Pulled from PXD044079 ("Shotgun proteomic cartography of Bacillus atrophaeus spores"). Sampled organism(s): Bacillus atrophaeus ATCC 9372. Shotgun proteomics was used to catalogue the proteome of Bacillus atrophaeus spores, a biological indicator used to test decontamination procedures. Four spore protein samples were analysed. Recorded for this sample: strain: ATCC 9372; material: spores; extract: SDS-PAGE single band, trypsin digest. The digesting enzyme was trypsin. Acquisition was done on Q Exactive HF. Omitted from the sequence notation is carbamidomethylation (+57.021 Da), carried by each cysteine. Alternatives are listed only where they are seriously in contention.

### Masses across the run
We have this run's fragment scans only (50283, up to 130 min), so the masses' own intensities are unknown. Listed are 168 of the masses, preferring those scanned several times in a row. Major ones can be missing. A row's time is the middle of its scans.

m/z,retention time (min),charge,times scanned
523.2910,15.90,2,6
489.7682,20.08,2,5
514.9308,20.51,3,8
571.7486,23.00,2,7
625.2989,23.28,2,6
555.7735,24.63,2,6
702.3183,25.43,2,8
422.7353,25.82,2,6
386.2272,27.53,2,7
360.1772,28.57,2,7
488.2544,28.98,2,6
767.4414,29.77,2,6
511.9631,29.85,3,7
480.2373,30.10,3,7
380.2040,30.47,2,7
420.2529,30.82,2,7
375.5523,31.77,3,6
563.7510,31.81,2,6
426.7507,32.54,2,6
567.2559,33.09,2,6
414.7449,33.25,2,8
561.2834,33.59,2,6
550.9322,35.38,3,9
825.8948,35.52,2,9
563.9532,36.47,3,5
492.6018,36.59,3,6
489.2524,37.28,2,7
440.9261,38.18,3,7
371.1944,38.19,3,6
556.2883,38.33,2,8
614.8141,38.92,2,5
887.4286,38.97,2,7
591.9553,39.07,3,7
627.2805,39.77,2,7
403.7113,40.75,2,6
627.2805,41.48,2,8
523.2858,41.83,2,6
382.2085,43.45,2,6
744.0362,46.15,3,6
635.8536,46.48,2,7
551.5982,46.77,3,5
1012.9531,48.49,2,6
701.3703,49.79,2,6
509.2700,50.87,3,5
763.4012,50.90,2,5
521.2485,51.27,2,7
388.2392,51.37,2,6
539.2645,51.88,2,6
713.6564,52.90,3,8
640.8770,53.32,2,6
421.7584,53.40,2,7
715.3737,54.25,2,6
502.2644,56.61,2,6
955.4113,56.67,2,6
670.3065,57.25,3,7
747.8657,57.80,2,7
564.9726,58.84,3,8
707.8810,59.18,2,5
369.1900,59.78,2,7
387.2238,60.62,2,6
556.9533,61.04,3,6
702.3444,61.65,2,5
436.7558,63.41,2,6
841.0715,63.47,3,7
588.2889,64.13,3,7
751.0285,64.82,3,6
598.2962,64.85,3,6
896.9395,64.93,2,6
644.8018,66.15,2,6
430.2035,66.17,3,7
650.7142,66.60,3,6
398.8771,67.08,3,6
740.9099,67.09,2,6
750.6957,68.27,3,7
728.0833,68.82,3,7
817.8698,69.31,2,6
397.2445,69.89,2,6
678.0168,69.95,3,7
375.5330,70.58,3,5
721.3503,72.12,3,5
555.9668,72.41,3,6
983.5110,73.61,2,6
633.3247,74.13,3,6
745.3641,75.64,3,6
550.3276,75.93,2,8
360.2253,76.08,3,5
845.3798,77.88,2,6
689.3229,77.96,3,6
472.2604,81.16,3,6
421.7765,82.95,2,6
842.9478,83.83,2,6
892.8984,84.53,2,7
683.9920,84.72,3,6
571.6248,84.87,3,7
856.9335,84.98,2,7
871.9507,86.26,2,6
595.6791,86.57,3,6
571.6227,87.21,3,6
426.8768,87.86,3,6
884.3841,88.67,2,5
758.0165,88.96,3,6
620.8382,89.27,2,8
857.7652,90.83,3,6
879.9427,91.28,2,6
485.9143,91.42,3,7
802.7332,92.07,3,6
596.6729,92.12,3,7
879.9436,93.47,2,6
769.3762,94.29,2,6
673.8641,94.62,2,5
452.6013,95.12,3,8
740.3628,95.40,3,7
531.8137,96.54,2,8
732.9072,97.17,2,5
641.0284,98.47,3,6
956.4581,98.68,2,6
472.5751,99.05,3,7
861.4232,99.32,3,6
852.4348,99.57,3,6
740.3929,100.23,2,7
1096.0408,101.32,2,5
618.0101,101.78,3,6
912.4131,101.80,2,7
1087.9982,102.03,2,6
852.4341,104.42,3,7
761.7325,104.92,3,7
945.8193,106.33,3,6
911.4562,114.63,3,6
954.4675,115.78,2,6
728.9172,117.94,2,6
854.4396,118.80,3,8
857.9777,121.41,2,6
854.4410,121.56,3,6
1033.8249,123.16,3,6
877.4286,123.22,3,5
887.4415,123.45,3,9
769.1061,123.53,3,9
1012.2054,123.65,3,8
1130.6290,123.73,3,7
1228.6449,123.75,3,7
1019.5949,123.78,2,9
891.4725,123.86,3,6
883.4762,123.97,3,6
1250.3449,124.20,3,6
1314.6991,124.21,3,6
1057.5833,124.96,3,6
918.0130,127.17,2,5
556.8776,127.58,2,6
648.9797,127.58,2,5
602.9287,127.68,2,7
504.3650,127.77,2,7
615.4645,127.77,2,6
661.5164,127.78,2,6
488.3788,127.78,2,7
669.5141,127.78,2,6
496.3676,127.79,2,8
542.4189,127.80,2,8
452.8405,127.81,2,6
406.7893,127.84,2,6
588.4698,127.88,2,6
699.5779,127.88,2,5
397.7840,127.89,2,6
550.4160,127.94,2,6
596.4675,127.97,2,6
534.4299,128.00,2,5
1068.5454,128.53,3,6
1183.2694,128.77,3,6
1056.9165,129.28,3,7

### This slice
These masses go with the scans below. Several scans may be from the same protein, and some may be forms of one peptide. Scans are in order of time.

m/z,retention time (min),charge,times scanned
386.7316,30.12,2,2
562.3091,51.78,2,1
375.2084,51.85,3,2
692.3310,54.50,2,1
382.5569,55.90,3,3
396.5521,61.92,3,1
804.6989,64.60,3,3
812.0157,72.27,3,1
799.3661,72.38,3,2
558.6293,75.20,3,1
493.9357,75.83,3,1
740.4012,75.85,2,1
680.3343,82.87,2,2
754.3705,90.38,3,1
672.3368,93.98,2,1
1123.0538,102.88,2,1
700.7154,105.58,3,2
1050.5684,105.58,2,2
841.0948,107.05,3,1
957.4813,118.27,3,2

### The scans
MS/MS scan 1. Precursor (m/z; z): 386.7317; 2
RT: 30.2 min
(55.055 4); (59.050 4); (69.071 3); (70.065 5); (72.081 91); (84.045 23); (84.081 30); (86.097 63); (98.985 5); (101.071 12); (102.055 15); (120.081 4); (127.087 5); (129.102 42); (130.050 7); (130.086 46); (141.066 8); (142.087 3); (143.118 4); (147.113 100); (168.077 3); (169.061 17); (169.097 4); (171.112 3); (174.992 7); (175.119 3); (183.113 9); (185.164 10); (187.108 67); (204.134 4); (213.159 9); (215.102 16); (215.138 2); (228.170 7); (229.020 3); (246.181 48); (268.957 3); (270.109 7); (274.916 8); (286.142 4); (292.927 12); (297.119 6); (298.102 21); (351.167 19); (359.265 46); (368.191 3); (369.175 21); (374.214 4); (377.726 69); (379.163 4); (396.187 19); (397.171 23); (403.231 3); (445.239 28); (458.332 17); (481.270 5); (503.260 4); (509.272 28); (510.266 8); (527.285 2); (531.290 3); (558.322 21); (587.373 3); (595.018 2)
First choice: QGEVLVK - 99%
Source protein: Oxidoreductase (BATR1942_01325, A0ABM5LU34)
Labelled peaks:
m/z 147.113: y1
m/z 72.081: V immonium
m/z 377.726: prec-H2O++
m/z 86.097: L/I immonium
m/z 246.181: y2
m/z 130.086: y1-NH3
m/z 359.265: y3
m/z 129.102: y1-H2O
m/z 84.081: K-NH3 immonium
m/z 509.272: b5-H2O
m/z 397.171: b4-NH3
m/z 84.045: E-H2O immonium
m/z 298.102: b3-NH3
m/z 396.187: b4-H2O
m/z 169.061: b2-NH3
m/z 458.332: y4
m/z 102.055: E immonium
m/z 101.071: a1
m/z 185.164: internal VL-CO
m/z 213.159: internal VL
m/z 228.170: y2-H2O
m/z 297.119: b3-H2O
m/z 286.142: internal GEV
m/z 587.373: y5
m/z 168.077: b2-H2O
m/z 527.285: b5

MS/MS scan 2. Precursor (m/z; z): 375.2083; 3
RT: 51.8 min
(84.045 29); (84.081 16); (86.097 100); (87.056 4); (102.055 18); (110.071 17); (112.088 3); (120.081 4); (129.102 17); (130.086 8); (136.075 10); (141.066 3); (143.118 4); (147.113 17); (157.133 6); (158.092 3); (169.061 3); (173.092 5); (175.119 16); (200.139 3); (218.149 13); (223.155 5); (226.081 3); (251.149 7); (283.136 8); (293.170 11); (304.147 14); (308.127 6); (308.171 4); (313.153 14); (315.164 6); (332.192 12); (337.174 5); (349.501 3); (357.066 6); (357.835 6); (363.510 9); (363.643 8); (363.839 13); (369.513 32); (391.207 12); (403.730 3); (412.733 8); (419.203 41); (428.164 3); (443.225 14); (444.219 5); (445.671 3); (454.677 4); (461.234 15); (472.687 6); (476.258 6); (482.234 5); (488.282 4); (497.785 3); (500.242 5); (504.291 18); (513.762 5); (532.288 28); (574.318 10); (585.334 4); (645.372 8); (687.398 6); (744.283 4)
First choice: EGLHILENAK - 99%
Source protein: Universal stress protein (BATR1942_17650, A0ABM5M2S6)
Labelled peaks:
m/z 86.097: L/I immonium
m/z 419.203: b4-H2O
m/z 84.045: E-H2O immonium
m/z 532.288: b5-H2O
m/z 102.055: a1
m/z 110.071: H immonium
m/z 129.102: y1-H2O
m/z 147.113: y1
m/z 84.081: K-NH3 immonium
m/z 461.234: y4
m/z 443.225: y4-H2O
m/z 218.149: y2
m/z 332.192: y3
m/z 574.318: y5
m/z 412.733: y7++
m/z 130.086: y1-NH3
m/z 645.372: b6-H2O
m/z 251.149: internal LH
m/z 687.398: y6
m/z 315.164: y3-NH3
m/z 223.155: internal LH-CO
m/z 87.056: N immonium
m/z 308.171: internal GLH
m/z 200.139: y2-H2O
m/z 403.730: y7-H2O++
m/z 497.785: y9++
m/z 169.061: b2-H2O

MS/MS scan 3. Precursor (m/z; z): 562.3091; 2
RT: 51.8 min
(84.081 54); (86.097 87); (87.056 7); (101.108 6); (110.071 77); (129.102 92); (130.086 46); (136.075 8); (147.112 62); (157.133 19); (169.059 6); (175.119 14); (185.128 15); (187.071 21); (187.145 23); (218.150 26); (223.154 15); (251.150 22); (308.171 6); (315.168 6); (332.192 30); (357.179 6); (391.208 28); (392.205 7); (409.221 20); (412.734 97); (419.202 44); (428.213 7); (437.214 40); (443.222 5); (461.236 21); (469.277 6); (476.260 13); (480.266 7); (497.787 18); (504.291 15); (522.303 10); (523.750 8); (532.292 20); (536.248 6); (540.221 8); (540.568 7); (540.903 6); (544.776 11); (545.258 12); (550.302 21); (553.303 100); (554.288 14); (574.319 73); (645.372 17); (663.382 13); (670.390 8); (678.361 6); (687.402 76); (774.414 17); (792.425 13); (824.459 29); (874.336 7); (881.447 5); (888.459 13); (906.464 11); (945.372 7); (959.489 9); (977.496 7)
The same neutral mass as scan 2, at another charge and at about the same time. Shared peaks include that scan's y1, y2, y3, y4, y5, y6, y7++ and y9++.
First choice: EGLHILENAK - 99%
Source protein: Universal stress protein (BATR1942_17650, A0ABM5M2S6)
Labelled peaks:
m/z 553.303: prec-H2O++
m/z 412.734: y7++
m/z 129.102: y1-H2O
m/z 86.097: L/I immonium
m/z 110.071: H immonium
m/z 687.402: y6
m/z 574.319: y5
m/z 147.112: y1
m/z 84.081: K-NH3 immonium
m/z 130.086: y1-NH3
m/z 419.202: b4-H2O
m/z 437.214: b4
m/z 332.192: y3
m/z 824.459: y7
m/z 218.150: y2
m/z 251.150: internal LH
m/z 550.302: b5
m/z 187.071: b2
m/z 461.236: y4
m/z 409.221: a4
m/z 532.292: b5-H2O
m/z 497.787: y9++
m/z 774.414: b7-H2O
m/z 645.372: b6-H2O
m/z 223.154: internal LH-CO
m/z 792.425: b7
m/z 663.382: b6
m/z 888.459: b8-H2O
m/z 906.464: b8
m/z 522.303: a5
m/z 959.489: b9-H2O
m/z 977.496: b9
m/z 428.213: internal LENA
m/z 87.056: N immonium
m/z 101.108: K immonium
m/z 169.059: b2-H2O
m/z 315.168: y3-NH3
m/z 469.277: y8++
m/z 357.179: internal LEN
m/z 308.171: internal GLH
m/z 443.222: y4-H2O

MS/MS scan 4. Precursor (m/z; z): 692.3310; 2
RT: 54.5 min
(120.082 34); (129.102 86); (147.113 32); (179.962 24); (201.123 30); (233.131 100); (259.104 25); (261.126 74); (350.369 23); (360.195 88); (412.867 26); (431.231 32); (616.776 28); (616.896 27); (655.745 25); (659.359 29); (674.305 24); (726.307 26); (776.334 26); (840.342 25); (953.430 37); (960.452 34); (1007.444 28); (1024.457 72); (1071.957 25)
First choice: M[+15.9949]LVAIDGSEM[+15.9949]SAK - 90%
Source protein: Universal stress protein (BATR1942_17650, A0ABM5M2S6)
Labelled peaks:
m/z 233.131: a2
m/z 360.195: b3
m/z 129.102: y1-H2O
m/z 261.126: b2
m/z 1024.457: y10
m/z 953.430: y9
m/z 147.113: y1
m/z 431.231: b4
m/z 201.123: y2-NH3
m/z 1007.444: y10-NH3
m/z 840.342: y8

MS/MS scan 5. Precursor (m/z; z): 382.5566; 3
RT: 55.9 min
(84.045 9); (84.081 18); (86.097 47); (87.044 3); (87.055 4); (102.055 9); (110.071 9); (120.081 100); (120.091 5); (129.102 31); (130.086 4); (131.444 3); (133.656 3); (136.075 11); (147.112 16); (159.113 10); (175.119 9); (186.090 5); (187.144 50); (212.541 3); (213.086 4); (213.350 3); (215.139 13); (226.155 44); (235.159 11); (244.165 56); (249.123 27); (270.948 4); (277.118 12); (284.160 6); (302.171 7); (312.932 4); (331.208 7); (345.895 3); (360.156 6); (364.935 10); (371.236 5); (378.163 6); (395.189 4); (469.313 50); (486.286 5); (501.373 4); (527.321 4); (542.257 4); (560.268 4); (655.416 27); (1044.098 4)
First choice: FETISVPKPK - 99%
Source protein: Oxidoreductase (BATR1942_01325, A0ABM5LU34)
Labelled peaks:
m/z 120.081: F immonium
m/z 244.165: y2
m/z 469.313: y4
m/z 187.144: internal TI-CO
m/z 86.097: L/I immonium
m/z 226.155: y2-H2O
m/z 129.102: y1-H2O
m/z 249.123: a2
m/z 655.416: y6
m/z 84.081: K-NH3 immonium
m/z 147.112: y1
m/z 215.139: internal TI
m/z 277.118: b2
m/z 235.159: y4++
m/z 102.055: E immonium
m/z 84.045: E-H2O immonium
m/z 302.171: internal TIS
m/z 360.156: b3-H2O
m/z 378.163: b3
m/z 284.160: internal SVP
m/z 560.268: b5-H2O
m/z 130.086: y1-NH3

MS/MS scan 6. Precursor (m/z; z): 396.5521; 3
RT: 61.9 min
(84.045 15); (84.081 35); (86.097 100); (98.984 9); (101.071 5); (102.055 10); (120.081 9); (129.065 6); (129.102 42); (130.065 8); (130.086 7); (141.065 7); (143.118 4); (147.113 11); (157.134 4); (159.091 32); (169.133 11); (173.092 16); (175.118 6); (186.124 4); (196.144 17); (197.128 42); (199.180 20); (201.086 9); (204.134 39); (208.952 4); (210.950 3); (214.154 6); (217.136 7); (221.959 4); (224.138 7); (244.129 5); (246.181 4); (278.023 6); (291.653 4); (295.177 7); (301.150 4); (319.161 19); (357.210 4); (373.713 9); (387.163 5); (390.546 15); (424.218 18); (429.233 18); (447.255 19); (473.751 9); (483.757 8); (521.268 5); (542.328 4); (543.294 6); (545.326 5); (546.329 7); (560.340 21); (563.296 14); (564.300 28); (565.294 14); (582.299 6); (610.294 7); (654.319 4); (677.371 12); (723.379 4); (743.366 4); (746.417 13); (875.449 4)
First choice: QLAEWLKDGK - 99%
Source protein: Oxidoreductase (BATR1942_01325, A0ABM5LU34)
Labelled peaks:
m/z 86.097: L/I immonium
m/z 129.102: y1-H2O
m/z 204.134: y2
m/z 84.081: K-NH3 immonium
m/z 159.091: W immonium
m/z 560.340: y5
m/z 447.255: y4
m/z 319.161: y3
m/z 424.218: b4-H2O
m/z 429.233: y7-H2O++
m/z 173.092: internal AE-CO
m/z 84.045: E-H2O immonium
m/z 390.546: prec-H2O+++
m/z 746.417: y6
m/z 147.113: y1
m/z 102.055: E immonium
m/z 373.713: y6++
m/z 473.751: y8++
m/z 201.086: internal AE
m/z 483.757: b8-H2O++
m/z 295.177: b3-H2O
m/z 610.294: b5-H2O
m/z 130.086: y1-NH3
m/z 224.138: b2-H2O
m/z 543.294: internal WLKD
m/z 214.154: a2
m/z 521.268: b9++
m/z 387.163: internal AEW
m/z 101.071: a1
m/z 244.129: internal KD
m/z 186.124: y2-H2O
m/z 723.379: b6-H2O
m/z 542.328: y5-H2O
m/z 357.210: internal LKD
m/z 301.150: y3-H2O

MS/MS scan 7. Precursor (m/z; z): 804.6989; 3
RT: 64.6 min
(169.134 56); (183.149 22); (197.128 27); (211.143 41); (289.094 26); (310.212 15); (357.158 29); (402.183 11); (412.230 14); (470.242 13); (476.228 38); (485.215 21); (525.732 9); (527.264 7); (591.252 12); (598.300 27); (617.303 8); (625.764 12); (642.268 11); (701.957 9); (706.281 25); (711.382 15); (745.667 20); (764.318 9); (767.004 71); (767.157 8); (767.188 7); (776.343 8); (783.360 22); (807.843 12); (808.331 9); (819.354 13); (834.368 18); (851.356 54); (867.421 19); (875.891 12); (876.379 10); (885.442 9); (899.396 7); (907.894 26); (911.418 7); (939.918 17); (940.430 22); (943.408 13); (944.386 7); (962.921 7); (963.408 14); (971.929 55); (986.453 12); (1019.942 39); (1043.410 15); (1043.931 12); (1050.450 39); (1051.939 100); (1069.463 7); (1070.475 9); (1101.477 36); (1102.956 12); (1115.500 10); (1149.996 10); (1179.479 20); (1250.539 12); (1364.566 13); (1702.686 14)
First choice: IPVCGAISSYNAESEKDDM[+15.9949]GPR - 99%
Source protein: Oxidoreductase (BATR1942_01325, A0ABM5LU34)
Labelled peaks:
m/z 1051.939: y19++
m/z 767.004: y21+++
m/z 169.134: internal PV-CO
m/z 971.929: y18++
m/z 851.356: y15++
m/z 211.143: b2
m/z 1050.450: y9
m/z 1019.942: y19-CH4SO++
m/z 476.228: y4
m/z 1101.477: y20++
m/z 357.158: internal PVC
m/z 598.300: b6
m/z 197.128: internal PV
m/z 907.894: y16++
m/z 289.094: internal CGA
m/z 706.281: y6
m/z 783.360: prec-CH4SO+++
m/z 183.149: a2
m/z 485.215: internal PVCGA
m/z 1179.479: y10
m/z 834.368: y7
m/z 1043.410: y19-NH3++
m/z 711.382: b7
m/z 310.212: b3
m/z 412.230: y4-CH4SO
m/z 963.408: y8
m/z 470.242: b4
m/z 819.354: y15-CH4SO++
m/z 1364.566: y12
m/z 943.408: y17++
m/z 591.252: y5
m/z 625.764: y11++
m/z 807.843: y14++
m/z 1250.539: y11
m/z 986.453: y9-CH4SO
m/z 875.891: y16-CH4SO++
m/z 1115.500: y10-CH4SO
m/z 1149.996: y21++
m/z 764.318: y13++
m/z 885.442: b9
m/z 525.732: y9++
m/z 527.264: b5
m/z 962.921: y18-H2O++
m/z 899.396: y16-NH3++
m/z 911.418: b17++

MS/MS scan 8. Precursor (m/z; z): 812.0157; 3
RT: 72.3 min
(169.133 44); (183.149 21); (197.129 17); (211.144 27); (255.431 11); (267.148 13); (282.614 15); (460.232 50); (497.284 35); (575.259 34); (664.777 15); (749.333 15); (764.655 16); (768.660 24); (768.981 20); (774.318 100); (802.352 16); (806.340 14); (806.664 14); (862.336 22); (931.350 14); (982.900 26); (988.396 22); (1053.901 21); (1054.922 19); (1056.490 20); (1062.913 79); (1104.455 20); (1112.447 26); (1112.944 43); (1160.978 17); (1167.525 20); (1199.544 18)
First choice: IPVCGAISSYNAESEKDDMGPR and a calcium ion in place of two protons (+37.947 Da), position not fixed by the fragments - 40%
Source protein: Oxidoreductase (BATR1942_01325, A0ABM5LU34), if the peptide is right
Labelled peaks:
m/z 774.318: y21+++
m/z 1062.913: y19++
m/z 460.232: y4
m/z 1112.944: y20++ isotope
m/z 575.259: y5
m/z 211.144: b2
m/z 982.900: y18++
m/z 1112.447: y20++
m/z 862.336: y15++
m/z 1053.901: y19-H2O++
m/z 183.149: a2
m/z 1160.978: y21++
m/z 806.340: prec-NH3+++

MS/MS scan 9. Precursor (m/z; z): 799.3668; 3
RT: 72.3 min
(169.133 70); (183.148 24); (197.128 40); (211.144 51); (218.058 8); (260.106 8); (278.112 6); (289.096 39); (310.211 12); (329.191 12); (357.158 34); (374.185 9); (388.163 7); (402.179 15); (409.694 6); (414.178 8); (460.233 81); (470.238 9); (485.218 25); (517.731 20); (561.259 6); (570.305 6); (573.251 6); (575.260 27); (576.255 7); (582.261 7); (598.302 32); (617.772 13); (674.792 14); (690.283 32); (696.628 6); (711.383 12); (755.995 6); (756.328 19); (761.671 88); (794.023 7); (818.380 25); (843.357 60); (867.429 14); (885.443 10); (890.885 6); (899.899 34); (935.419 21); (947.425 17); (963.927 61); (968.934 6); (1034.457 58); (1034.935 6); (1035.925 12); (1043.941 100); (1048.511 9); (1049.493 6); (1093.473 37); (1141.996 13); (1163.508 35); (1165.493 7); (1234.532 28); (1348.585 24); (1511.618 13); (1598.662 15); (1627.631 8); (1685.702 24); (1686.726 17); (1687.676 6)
Relative to scan 7, the neutral mass is about 16.00 Da lighter. Recurring here: scan 7's b2, b3, b4, b6, b7 and b9. Moved by the same mass: scan 7's y4 to 460.233, y5 to 575.260, y6 to 690.283, y7 to 818.380, y8 to 947.425.
First choice: IPVCGAISSYNAESEKDDMGPR - 99%
Source protein: Oxidoreductase (BATR1942_01325, A0ABM5LU34)
Labelled peaks:
m/z 1043.941: y19++
m/z 761.671: y21+++
m/z 460.233: y4
m/z 169.133: internal PV-CO
m/z 963.927: y18++
m/z 843.357: y15++
m/z 1034.457: y9
m/z 211.144: b2
m/z 197.128: internal PV
m/z 289.096: internal CGA
m/z 1093.473: y20++
m/z 1163.508: y10
m/z 357.158: internal PVC
m/z 899.899: y16++
m/z 598.302: b6
m/z 690.283: y6
m/z 1234.532: y11
m/z 575.260: y5
m/z 818.380: y7
m/z 485.218: internal PVCGA
m/z 1348.585: y12
m/z 183.148: a2
m/z 1685.702: y15
m/z 935.419: y17++
m/z 517.731: y9++
m/z 756.328: y13++
m/z 947.425: y8
m/z 1598.662: y14
m/z 402.179: internal CGAI
m/z 867.429: b9-H2O
m/z 674.792: y12++
m/z 617.772: y11++
m/z 1141.996: y21++
m/z 310.211: b3
m/z 329.191: y3
m/z 711.383: b7
m/z 885.443: b9
m/z 470.238: b4
m/z 1048.511: b10
m/z 218.058: internal CG
m/z 260.106: internal VC
m/z 414.178: internal PVCG
m/z 388.163: internal VCGA
m/z 582.261: y10++
m/z 409.694: y7++
m/z 1034.935: y19-H2O++
m/z 968.934: b18++
m/z 573.251: y10-H2O++
m/z 890.885: y16-H2O++
m/z 278.112: internal YN
m/z 570.305: a6

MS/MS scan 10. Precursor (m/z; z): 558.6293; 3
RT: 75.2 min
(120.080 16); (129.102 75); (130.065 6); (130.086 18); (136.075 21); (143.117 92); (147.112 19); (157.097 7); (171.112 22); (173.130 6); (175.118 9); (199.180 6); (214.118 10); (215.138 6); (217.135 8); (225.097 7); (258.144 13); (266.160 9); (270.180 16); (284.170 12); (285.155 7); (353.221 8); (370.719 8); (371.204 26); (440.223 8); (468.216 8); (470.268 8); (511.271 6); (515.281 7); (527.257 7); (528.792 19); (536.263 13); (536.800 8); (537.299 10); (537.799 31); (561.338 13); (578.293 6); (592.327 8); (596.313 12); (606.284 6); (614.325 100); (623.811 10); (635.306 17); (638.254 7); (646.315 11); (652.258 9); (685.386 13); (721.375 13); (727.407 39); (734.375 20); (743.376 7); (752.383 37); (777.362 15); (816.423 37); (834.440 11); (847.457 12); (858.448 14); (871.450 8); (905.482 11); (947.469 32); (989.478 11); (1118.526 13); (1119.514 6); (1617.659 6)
First choice: GISGLKEMMLGSVSHK - 99%
Source protein: Universal stress protein (BATR1942_17650, A0ABM5M2S6)
Labelled peaks:
m/z 614.325: y6
m/z 143.117: a2
m/z 129.102: y1-H2O
m/z 727.407: y7
m/z 816.423: b8
m/z 752.383: y14++
m/z 947.469: b9
m/z 371.204: y3
m/z 171.112: b2
m/z 147.112: y1
m/z 130.086: y1-NH3
m/z 858.448: y8
m/z 258.144: b3
m/z 685.386: b7
m/z 1118.526: y10
m/z 284.170: y2
m/z 596.313: y6-H2O
m/z 989.478: y9
m/z 623.811: y11++
m/z 266.160: y2-H2O
m/z 470.268: y4
m/z 743.376: y14-H2O++
m/z 225.097: internal SH

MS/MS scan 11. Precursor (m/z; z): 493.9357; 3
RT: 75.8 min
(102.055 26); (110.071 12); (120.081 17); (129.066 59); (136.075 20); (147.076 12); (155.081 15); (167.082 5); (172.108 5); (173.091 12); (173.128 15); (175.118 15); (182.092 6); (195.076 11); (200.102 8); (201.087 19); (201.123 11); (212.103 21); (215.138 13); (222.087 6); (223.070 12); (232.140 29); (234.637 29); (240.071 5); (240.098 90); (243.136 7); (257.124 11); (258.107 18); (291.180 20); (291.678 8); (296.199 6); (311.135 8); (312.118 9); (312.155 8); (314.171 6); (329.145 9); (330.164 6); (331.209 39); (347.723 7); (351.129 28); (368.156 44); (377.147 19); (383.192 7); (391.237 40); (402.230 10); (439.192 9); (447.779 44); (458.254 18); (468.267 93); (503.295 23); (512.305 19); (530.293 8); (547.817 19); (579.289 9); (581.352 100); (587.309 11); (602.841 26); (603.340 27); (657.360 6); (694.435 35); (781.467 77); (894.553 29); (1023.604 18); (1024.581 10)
First choice: EQQAELSILHVGR - 99%
Source protein: Universal stress protein (BATR1942_17650, A0ABM5M2S6)
Labelled peaks:
m/z 581.352: y5
m/z 468.267: y4
m/z 240.098: b2-H2O
m/z 781.467: y7
m/z 368.156: b3-H2O
m/z 447.779: y8++
m/z 391.237: y7++
m/z 331.209: y3
m/z 694.435: y6
m/z 234.637: y4++
m/z 232.140: y2
m/z 894.553: y8
m/z 603.340: y11-NH3++
m/z 602.841: y11-H2O++
m/z 102.055: a1
m/z 503.295: y9-H2O++
m/z 291.180: y5++
m/z 512.305: y9++
m/z 547.817: y10++
m/z 201.087: internal AE
m/z 258.107: b2
m/z 175.118: y1
m/z 173.128: internal LS-CO
m/z 215.138: internal EL-CO
m/z 110.071: H immonium
m/z 173.091: internal AE-CO
m/z 201.123: internal LS
m/z 257.124: internal QQ
m/z 439.192: b4-H2O
m/z 329.145: internal QAE
m/z 312.155: internal ELS-H2O
m/z 200.102: internal QA
m/z 311.135: internal QAE-H2O
m/z 347.723: y6++
m/z 243.136: internal EL
m/z 314.171: internal AEL
m/z 330.164: internal ELS
m/z 172.108: internal QA-CO

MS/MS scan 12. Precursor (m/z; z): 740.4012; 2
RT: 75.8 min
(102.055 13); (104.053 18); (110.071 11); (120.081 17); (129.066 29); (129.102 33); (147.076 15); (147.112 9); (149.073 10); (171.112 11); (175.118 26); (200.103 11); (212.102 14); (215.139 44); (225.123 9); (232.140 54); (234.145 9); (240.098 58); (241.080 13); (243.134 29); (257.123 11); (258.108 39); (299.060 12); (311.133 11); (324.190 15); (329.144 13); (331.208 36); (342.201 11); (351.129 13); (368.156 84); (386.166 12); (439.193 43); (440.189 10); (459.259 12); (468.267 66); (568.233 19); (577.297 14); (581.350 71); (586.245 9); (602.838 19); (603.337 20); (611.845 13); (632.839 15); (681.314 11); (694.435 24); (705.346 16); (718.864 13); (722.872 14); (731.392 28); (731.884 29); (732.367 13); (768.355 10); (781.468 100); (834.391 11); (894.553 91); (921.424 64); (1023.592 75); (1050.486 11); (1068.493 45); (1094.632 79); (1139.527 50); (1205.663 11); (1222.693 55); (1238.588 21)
Same neutral mass as scan 11, in a different charge state and at about the same time. Recurring here: that scan's y1, y2, y3, y4, y5, y6, y7 and y8.
First choice: EQQAELSILHVGR - 99%
Source protein: Universal stress protein (BATR1942_17650, A0ABM5M2S6)
Labelled peaks:
m/z 781.468: y7
m/z 894.553: y8
m/z 368.156: b3-H2O
m/z 1094.632: y10
m/z 1023.592: y9
m/z 581.350: y5
m/z 468.267: y4
m/z 240.098: b2-H2O
m/z 1222.693: y11
m/z 232.140: y2
m/z 215.139: internal EL-CO
m/z 439.193: b4-H2O
m/z 258.108: b2
m/z 331.208: y3
m/z 731.884: prec-NH3++
m/z 243.134: internal EL
m/z 731.392: prec-H2O++
m/z 175.118: y1
m/z 694.435: y6
m/z 603.337: y11-NH3++
m/z 568.233: b5-H2O
m/z 602.838: y11-H2O++
m/z 611.845: y11++
m/z 102.055: a1
m/z 241.080: b2-NH3
m/z 329.144: internal QAE
m/z 386.166: b3
m/z 311.133: internal QAE-H2O
m/z 110.071: H immonium
m/z 1205.663: y11-NH3
m/z 681.314: b6-H2O
m/z 257.123: internal QQ
m/z 200.103: internal QA
m/z 768.355: b7-H2O
m/z 225.123: internal EL-H2O
m/z 586.245: b5

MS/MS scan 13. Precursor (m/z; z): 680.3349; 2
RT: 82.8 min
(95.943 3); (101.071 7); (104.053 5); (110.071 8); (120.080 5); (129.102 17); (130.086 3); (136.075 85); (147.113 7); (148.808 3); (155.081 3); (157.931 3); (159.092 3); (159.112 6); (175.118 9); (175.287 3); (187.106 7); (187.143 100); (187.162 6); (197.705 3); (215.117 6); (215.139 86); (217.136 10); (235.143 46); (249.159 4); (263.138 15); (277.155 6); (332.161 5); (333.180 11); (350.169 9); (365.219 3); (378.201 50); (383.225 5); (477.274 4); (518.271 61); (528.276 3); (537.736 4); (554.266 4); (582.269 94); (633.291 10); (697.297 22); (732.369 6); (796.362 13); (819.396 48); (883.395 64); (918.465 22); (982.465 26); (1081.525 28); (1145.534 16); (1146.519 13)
First choice: TLYVSVDPYM[+15.9949]R - 99%
Source protein: Oxidoreductase (BATR1942_01325, A0ABM5LU34)
Labelled peaks:
m/z 187.143: a2
m/z 582.269: y4
m/z 215.139: b2
m/z 136.075: Y immonium
m/z 883.395: y7
m/z 518.271: y4-CH4SO
m/z 378.201: b3
m/z 819.396: y7-CH4SO
m/z 235.143: internal YV-CO
m/z 1081.525: y9-CH4SO
m/z 982.465: y8
m/z 918.465: y8-CH4SO
m/z 697.297: y5
m/z 1145.534: y9
m/z 263.138: internal YV
m/z 796.362: y6
m/z 350.169: internal YVS
m/z 175.118: y1
m/z 187.106: internal VS
m/z 159.112: internal VS-CO
m/z 732.369: y6-CH4SO
m/z 277.155: internal LY
m/z 332.161: internal YVS-H2O
m/z 104.053: M immonium
m/z 477.274: b4
m/z 249.159: internal LY-CO

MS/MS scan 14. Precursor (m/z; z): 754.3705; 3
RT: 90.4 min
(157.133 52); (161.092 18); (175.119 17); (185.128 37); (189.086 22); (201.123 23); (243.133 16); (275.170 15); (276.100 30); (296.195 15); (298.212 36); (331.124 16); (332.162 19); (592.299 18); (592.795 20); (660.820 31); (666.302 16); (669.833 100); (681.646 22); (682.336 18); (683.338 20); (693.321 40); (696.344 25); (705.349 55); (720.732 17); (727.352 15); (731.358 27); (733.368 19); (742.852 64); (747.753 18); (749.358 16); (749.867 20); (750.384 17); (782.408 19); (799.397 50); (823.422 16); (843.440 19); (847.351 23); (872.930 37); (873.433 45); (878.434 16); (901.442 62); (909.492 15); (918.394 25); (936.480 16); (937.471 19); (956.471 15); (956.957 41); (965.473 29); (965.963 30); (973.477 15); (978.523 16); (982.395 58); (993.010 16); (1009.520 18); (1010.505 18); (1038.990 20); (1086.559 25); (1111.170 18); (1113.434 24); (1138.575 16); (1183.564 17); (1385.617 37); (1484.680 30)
First choice: ALM[+15.9949]QGFIVSDYSERFPEGAK - 90%
Source protein: Oxidoreductase (BATR1942_01325, A0ABM5LU34)
Labelled peaks:
m/z 742.852: y13++
m/z 901.442: y16++
m/z 157.133: a2
m/z 799.397: y14++
m/z 873.433: y15++ isotope
m/z 956.957: y17-NH3++
m/z 693.321: y12++
m/z 1385.617: y12
m/z 872.930: y15++
m/z 185.128: b2
m/z 1484.680: y13
m/z 965.473: y17++
m/z 201.123: y2-NH3
m/z 1038.990: y18++
m/z 592.795: y10++ isotope
m/z 332.162: b3
m/z 592.299: y10++
m/z 1183.564: y10
m/z 956.471: y17-H2O++
m/z 275.170: y3

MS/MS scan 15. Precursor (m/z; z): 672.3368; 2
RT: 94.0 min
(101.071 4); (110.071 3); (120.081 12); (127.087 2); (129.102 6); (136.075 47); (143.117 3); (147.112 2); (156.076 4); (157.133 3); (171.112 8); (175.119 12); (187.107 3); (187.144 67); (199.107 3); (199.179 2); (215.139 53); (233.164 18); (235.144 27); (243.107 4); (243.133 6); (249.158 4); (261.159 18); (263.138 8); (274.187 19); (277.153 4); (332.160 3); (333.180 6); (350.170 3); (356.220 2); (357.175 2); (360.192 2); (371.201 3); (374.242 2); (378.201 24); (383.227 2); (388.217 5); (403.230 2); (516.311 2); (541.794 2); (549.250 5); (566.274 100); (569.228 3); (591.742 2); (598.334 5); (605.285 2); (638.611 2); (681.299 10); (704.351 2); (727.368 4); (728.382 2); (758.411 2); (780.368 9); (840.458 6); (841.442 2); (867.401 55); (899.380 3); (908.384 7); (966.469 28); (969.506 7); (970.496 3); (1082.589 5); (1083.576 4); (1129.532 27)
Compared with scan 13, the neutral mass is about 16.00 Da lighter. Recurring here: scan 13's b2, b3 and y1. Moved by the same mass: scan 13's y4 to 566.274, y5 to 681.299, y6 to 780.368, y7 to 867.401, y8 to 966.469.
First choice: TLYVSVDPYMR - 99%
Source protein: Oxidoreductase (BATR1942_01325, A0ABM5LU34)
Labelled peaks:
m/z 566.274: y4
m/z 187.144: a2
m/z 867.401: y7
m/z 215.139: b2
m/z 136.075: Y immonium
m/z 966.469: y8
m/z 1129.532: y9
m/z 235.144: internal YV-CO
m/z 378.201: b3
m/z 175.119: y1
m/z 681.299: y5
m/z 780.368: y6
m/z 263.138: internal YV
m/z 549.250: y4-NH3
m/z 249.158: internal LY-CO
m/z 277.153: internal LY
m/z 187.107: internal VS
m/z 332.160: internal YVS-H2O
m/z 350.170: internal YVS
m/z 360.192: b3-H2O

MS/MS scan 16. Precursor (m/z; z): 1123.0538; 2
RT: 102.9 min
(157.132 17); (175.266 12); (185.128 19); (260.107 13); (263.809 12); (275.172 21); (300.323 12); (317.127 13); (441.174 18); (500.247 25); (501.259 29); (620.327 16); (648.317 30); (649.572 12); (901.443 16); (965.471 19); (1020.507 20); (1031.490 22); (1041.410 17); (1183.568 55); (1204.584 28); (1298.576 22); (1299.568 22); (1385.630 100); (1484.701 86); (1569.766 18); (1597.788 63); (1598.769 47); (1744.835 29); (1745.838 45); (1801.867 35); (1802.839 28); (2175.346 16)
Relative to scan 14, this peptide measures about 16.00 Da lighter. Recurring here: that scan's b2, y3, y10, y12, y13, y16++ and y17++.
First choice: ALMQGFIVSDYSERFPEGAK - 99%
Source protein: Oxidoreductase (BATR1942_01325, A0ABM5LU34)
Labelled peaks:
m/z 1385.630: y12
m/z 1484.701: y13
m/z 1597.788: b14
m/z 1183.568: y10
m/z 1745.838: b15 isotope
m/z 1801.867: y16
m/z 648.317: b6
m/z 1744.835: b15
m/z 501.259: b5
m/z 1298.576: y11
m/z 275.172: y3
m/z 1020.507: y9
m/z 185.128: b2
m/z 965.471: y17++
m/z 1569.766: a14
m/z 157.132: a2
m/z 901.443: y16++
m/z 260.107: internal MQ
m/z 317.127: internal MQG

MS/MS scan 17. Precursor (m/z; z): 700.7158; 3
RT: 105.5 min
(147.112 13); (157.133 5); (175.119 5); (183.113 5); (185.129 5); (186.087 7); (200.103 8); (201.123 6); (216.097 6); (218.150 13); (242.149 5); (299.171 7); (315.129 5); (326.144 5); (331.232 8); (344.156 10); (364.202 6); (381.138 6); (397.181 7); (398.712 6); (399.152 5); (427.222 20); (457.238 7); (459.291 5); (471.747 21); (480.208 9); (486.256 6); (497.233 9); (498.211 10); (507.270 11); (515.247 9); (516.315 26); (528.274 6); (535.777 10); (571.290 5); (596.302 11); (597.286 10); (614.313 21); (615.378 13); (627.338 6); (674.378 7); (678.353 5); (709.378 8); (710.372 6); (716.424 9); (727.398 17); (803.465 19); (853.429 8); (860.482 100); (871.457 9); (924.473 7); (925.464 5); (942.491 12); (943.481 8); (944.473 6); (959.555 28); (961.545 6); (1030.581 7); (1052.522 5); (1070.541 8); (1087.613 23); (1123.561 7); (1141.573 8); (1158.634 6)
First choice: QGETVVISGAAGAVGSTVGQIAK - 99%
Source protein: Oxidoreductase (BATR1942_01325, A0ABM5LU34)
Labelled peaks:
m/z 860.482: y9
m/z 959.555: y10
m/z 516.315: y5
m/z 1087.613: y12
m/z 614.313: b6
m/z 803.465: y8
m/z 727.398: b7
m/z 218.150: y2
m/z 615.378: y6
m/z 147.112: y1
m/z 942.491: b10
m/z 596.302: b6-H2O
m/z 597.286: b6-NH3
m/z 498.211: b5-NH3
m/z 497.233: b5-H2O
m/z 871.457: b9
m/z 515.247: b5
m/z 716.424: y7
m/z 331.232: y3
m/z 853.429: b9-H2O
m/z 709.378: b7-H2O
m/z 1070.541: b12
m/z 1141.573: b13
m/z 200.103: internal GAA
m/z 924.473: b10-H2O
m/z 299.171: internal GQI
m/z 1030.581: y11
m/z 186.087: b2
m/z 1123.561: b13-H2O
m/z 201.123: y2-NH3
m/z 710.372: b7-NH3
m/z 1158.634: y13
m/z 216.097: internal SGA
m/z 242.149: internal QI
m/z 185.129: internal IA
m/z 1052.522: b12-H2O
m/z 157.133: internal IA-CO
m/z 459.291: y4
m/z 315.129: b3
m/z 925.464: b10-NH3
m/z 399.152: b4-NH3

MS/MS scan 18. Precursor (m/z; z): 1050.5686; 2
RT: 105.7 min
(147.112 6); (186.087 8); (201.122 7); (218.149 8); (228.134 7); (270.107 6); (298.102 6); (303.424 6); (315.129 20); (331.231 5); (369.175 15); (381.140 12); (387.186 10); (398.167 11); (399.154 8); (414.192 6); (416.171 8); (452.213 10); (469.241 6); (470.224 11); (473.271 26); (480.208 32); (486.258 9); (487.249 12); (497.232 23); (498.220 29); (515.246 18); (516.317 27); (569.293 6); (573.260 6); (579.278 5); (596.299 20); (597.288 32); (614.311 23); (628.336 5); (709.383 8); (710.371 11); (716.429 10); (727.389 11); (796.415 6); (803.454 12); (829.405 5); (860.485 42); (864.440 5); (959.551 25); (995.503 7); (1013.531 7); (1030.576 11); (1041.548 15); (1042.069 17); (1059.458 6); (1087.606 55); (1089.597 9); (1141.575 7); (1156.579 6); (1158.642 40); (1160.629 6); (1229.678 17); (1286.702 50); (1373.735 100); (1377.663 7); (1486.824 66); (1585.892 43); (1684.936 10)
Same neutral mass as scan 17, at another charge and at about the same time. The peaks in common include scan 17's y5, y7, y8, y9, y10, y11, y12 and y13.
First choice: QGETVVISGAAGAVGSTVGQIAK - 99%
Source protein: Oxidoreductase (BATR1942_01325, A0ABM5LU34)
Labelled peaks:
m/z 1373.735: y16
m/z 1486.824: y17
m/z 1087.606: y12
m/z 1286.702: y15
m/z 1585.892: y18
m/z 860.485: y9
m/z 1158.642: y13
m/z 597.288: b6-NH3
m/z 498.220: b5-NH3
m/z 516.317: y5
m/z 959.551: y10
m/z 614.311: b6
m/z 497.232: b5-H2O
m/z 596.299: b6-H2O
m/z 315.129: b3
m/z 515.246: b5
m/z 1042.069: prec-NH3++
m/z 1229.678: y14
m/z 1041.548: prec-H2O++
m/z 803.454: y8
m/z 487.249: a5
m/z 1030.576: y11
m/z 398.167: b4-H2O
m/z 710.371: b7-NH3
m/z 727.389: b7
m/z 716.429: y7
m/z 387.186: internal GETV
m/z 1684.936: y19
m/z 218.149: y2
m/z 416.171: b4
m/z 186.087: b2
m/z 709.383: b7-H2O
m/z 399.154: b4-NH3
m/z 1013.531: b11
m/z 228.134: internal GAV
m/z 1141.575: b13
m/z 201.122: y2-NH3
m/z 995.503: b11-H2O
m/z 147.112: y1
m/z 796.415: b8-H2O
m/z 298.102: b3-NH3
m/z 331.231: y3

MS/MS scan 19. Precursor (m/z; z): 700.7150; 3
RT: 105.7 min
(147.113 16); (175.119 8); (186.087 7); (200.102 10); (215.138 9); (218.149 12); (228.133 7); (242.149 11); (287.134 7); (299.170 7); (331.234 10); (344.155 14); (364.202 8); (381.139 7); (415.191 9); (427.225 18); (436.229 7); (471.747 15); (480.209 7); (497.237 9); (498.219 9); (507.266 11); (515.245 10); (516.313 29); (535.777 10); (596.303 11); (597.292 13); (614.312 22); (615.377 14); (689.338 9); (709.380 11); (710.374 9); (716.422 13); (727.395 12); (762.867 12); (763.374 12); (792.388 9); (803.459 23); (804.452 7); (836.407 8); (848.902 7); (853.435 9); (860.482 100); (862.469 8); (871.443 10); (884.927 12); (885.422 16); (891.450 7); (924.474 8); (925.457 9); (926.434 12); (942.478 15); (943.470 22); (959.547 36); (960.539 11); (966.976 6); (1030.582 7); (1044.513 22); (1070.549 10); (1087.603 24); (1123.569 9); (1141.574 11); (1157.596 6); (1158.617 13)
Same neutral mass as scan 18, at another charge and at about the same time. Recurring here: that scan's y3, y5, y7, y8, y9, y10, y11 and y12.
First choice: QGETVVISGAAGAVGSTVGQIAK - 99%
Source protein: Oxidoreductase (BATR1942_01325, A0ABM5LU34)
Labelled peaks:
m/z 860.482: y9
m/z 959.547: y10
m/z 516.313: y5
m/z 1087.603: y12
m/z 803.459: y8
m/z 614.312: b6
m/z 147.113: y1
m/z 942.478: b10
m/z 615.377: y6
m/z 716.422: y7
m/z 597.292: b6-NH3
m/z 727.395: b7
m/z 218.149: y2
m/z 242.149: internal QI
m/z 596.303: b6-H2O
m/z 1141.574: b13
m/z 709.380: b7-H2O
m/z 871.443: b9
m/z 515.245: b5
m/z 1070.549: b12
m/z 200.102: internal GAA
m/z 331.234: y3
m/z 925.457: b10-NH3
m/z 497.237: b5-H2O
m/z 1123.569: b13-H2O
m/z 853.435: b9-H2O
m/z 710.374: b7-NH3
m/z 498.219: b5-NH3
m/z 924.474: b10-H2O
m/z 299.170: internal GQI
m/z 228.133: internal GAV
m/z 1030.582: y11
m/z 287.134: a3
m/z 186.087: b2

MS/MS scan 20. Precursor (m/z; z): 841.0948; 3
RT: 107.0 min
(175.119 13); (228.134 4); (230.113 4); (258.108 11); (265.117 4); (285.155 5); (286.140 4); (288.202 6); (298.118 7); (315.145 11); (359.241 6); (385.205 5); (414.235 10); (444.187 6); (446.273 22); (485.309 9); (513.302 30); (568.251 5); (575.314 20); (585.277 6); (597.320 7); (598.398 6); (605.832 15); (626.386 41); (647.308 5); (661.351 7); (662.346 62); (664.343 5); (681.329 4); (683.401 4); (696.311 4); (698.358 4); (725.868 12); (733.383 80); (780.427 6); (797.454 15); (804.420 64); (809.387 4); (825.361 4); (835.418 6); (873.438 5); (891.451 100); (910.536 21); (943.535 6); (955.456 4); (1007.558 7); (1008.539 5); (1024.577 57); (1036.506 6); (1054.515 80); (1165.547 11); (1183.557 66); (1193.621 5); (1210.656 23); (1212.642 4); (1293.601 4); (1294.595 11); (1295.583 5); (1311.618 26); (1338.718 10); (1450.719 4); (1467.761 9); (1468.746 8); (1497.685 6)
First choice: KGDIVIGNLNWQEYSAASESALR - 99%
Source protein: Oxidoreductase (BATR1942_01325, A0ABM5LU34)
Labelled peaks:
m/z 891.451: y9
m/z 733.383: y7
m/z 1054.515: y10
m/z 1183.557: y11
m/z 804.420: y8
m/z 662.346: y6
m/z 1024.577: b10
m/z 626.386: b6
m/z 513.302: b5
m/z 1311.618: y12
m/z 1210.656: b11
m/z 446.273: y4
m/z 910.536: b9
m/z 575.314: y5
m/z 797.454: b8
m/z 605.832: b11++
m/z 175.119: y1
m/z 725.868: b13-NH3++
m/z 1294.595: y12-NH3
m/z 315.145: internal WQ
m/z 1165.547: y11-H2O
m/z 258.108: internal QE
m/z 414.235: b4
m/z 1338.718: b12
m/z 1467.761: b13
m/z 485.309: a5
m/z 1007.558: b10-NH3
m/z 661.351: b12-NH3++
m/z 597.320: b11-NH3++
m/z 1497.685: y13
m/z 359.241: y3
m/z 288.202: y2
m/z 444.187: internal WQE
m/z 835.418: prec-NH3+++
m/z 780.427: b8-NH3
m/z 1036.506: y10-H2O
m/z 285.155: internal IGN
m/z 647.308: y12-H2O++
m/z 385.205: internal GDIV
m/z 873.438: y9-H2O
m/z 1193.621: b11-NH3
m/z 228.134: internal NL
m/z 230.113: internal SAA
m/z 1293.601: y12-H2O
m/z 1450.719: b13-NH3
m/z 286.140: internal GDI
m/z 683.401: b7

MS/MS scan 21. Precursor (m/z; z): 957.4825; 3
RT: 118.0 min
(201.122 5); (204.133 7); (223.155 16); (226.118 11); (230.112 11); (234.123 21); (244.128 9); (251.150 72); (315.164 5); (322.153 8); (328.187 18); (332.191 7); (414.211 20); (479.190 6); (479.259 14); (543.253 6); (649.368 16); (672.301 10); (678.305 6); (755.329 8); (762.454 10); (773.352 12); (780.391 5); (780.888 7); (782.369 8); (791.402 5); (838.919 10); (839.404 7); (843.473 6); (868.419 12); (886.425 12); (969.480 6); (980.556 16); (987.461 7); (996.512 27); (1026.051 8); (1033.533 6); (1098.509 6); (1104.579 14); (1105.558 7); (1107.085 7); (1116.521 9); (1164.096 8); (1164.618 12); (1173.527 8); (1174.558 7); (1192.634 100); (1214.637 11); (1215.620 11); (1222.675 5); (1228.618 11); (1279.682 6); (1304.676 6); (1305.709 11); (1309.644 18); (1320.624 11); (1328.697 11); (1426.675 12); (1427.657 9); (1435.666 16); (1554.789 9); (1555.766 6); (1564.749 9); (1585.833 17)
First choice: LHYEETITEGFDKIPDAFLGLFQGK with an M+2 precursor - 90%
Source protein: Oxidoreductase (BATR1942_01325, A0ABM5LU34)
Labelled peaks:
m/z 1192.634: y11
m/z 251.150: b2
m/z 414.211: b3
m/z 1309.644: y23++
m/z 649.368: y6
m/z 980.556: y9
m/z 223.155: a2
m/z 1435.666: b12
m/z 479.259: y4
m/z 886.425: b7
m/z 868.419: b7-H2O
m/z 773.352: b6
m/z 1320.624: b11
m/z 1305.709: y12
m/z 838.919: b14++
m/z 762.454: y7
m/z 672.301: b5
m/z 244.128: internal DK
m/z 1116.521: b9
m/z 755.329: b6-H2O
m/z 782.369: b13++
m/z 1173.527: b10
m/z 987.461: b8
m/z 332.191: y3
m/z 204.133: y2
m/z 543.253: b4
m/z 969.480: b8-H2O
m/z 1098.509: b9-H2O
m/z 315.164: y3-NH3

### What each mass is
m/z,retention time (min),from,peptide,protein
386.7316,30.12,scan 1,QGEVLVK,Oxidoreductase (A0ABM5LU34)
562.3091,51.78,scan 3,EGLHILENAK,Universal stress protein (A0ABM5M2S6)
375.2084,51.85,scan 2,EGLHILENAK,Universal stress protein (A0ABM5M2S6)
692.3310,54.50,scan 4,M[+15.9949]LVAIDGSEM[+15.9949]SAK,Universal stress protein (A0ABM5M2S6)
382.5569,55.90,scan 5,FETISVPKPK,Oxidoreductase (A0ABM5LU34)
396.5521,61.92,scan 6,QLAEWLKDGK,Oxidoreductase (A0ABM5LU34)
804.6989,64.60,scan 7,IPVCGAISSYNAESEKDDM[+15.9949]GPR,Oxidoreductase (A0ABM5LU34)
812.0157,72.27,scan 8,"IPVCGAISSYNAESEKDDMGPR plus a calcium ion in place of two protons (+37.947 Da), site not determined (only a guess)","Oxidoreductase (A0ABM5LU34), if the peptide is right"
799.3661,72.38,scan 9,IPVCGAISSYNAESEKDDMGPR,Oxidoreductase (A0ABM5LU34)
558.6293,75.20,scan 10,GISGLKEMMLGSVSHK,Universal stress protein (A0ABM5M2S6)
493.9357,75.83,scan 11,EQQAELSILHVGR,Universal stress protein (A0ABM5M2S6)
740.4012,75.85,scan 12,EQQAELSILHVGR,Universal stress protein (A0ABM5M2S6)
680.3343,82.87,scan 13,TLYVSVDPYM[+15.9949]R,Oxidoreductase (A0ABM5LU34)
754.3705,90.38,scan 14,ALM[+15.9949]QGFIVSDYSERFPEGAK,Oxidoreductase (A0ABM5LU34)
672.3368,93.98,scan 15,TLYVSVDPYMR,Oxidoreductase (A0ABM5LU34)
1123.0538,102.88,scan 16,ALMQGFIVSDYSERFPEGAK,Oxidoreductase (A0ABM5LU34)
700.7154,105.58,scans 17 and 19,QGETVVISGAAGAVGSTVGQIAK,Oxidoreductase (A0ABM5LU34)
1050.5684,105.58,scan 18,QGETVVISGAAGAVGSTVGQIAK,Oxidoreductase (A0ABM5LU34)
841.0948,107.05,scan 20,KGDIVIGNLNWQEYSAASESALR,Oxidoreductase (A0ABM5LU34)
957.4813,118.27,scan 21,LHYEETITEGFDKIPDAFLGLFQGK with an M+2 precursor,Oxidoreductase (A0ABM5LU34)

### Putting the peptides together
- Scans 1, 5, 6, 7, 9, 13, 14, 15, 16, 17, 18, 19, 20 and 21: 9 peptides of Oxidoreductase (BATR1942_01325, A0ABM5LU34). These scans cover residues 25-52, 89-111, 146-168, 242-263 and 273-327 of its 343 residues. Scan 8 may belong here too.
- Scans 2, 3, 4, 10, 11 and 12: 4 peptides of Universal stress protein (BATR1942_17650, A0ABM5M2S6). These scans cover residues 5-17, 28-40, 70-79 and 120-135 of its 148 residues.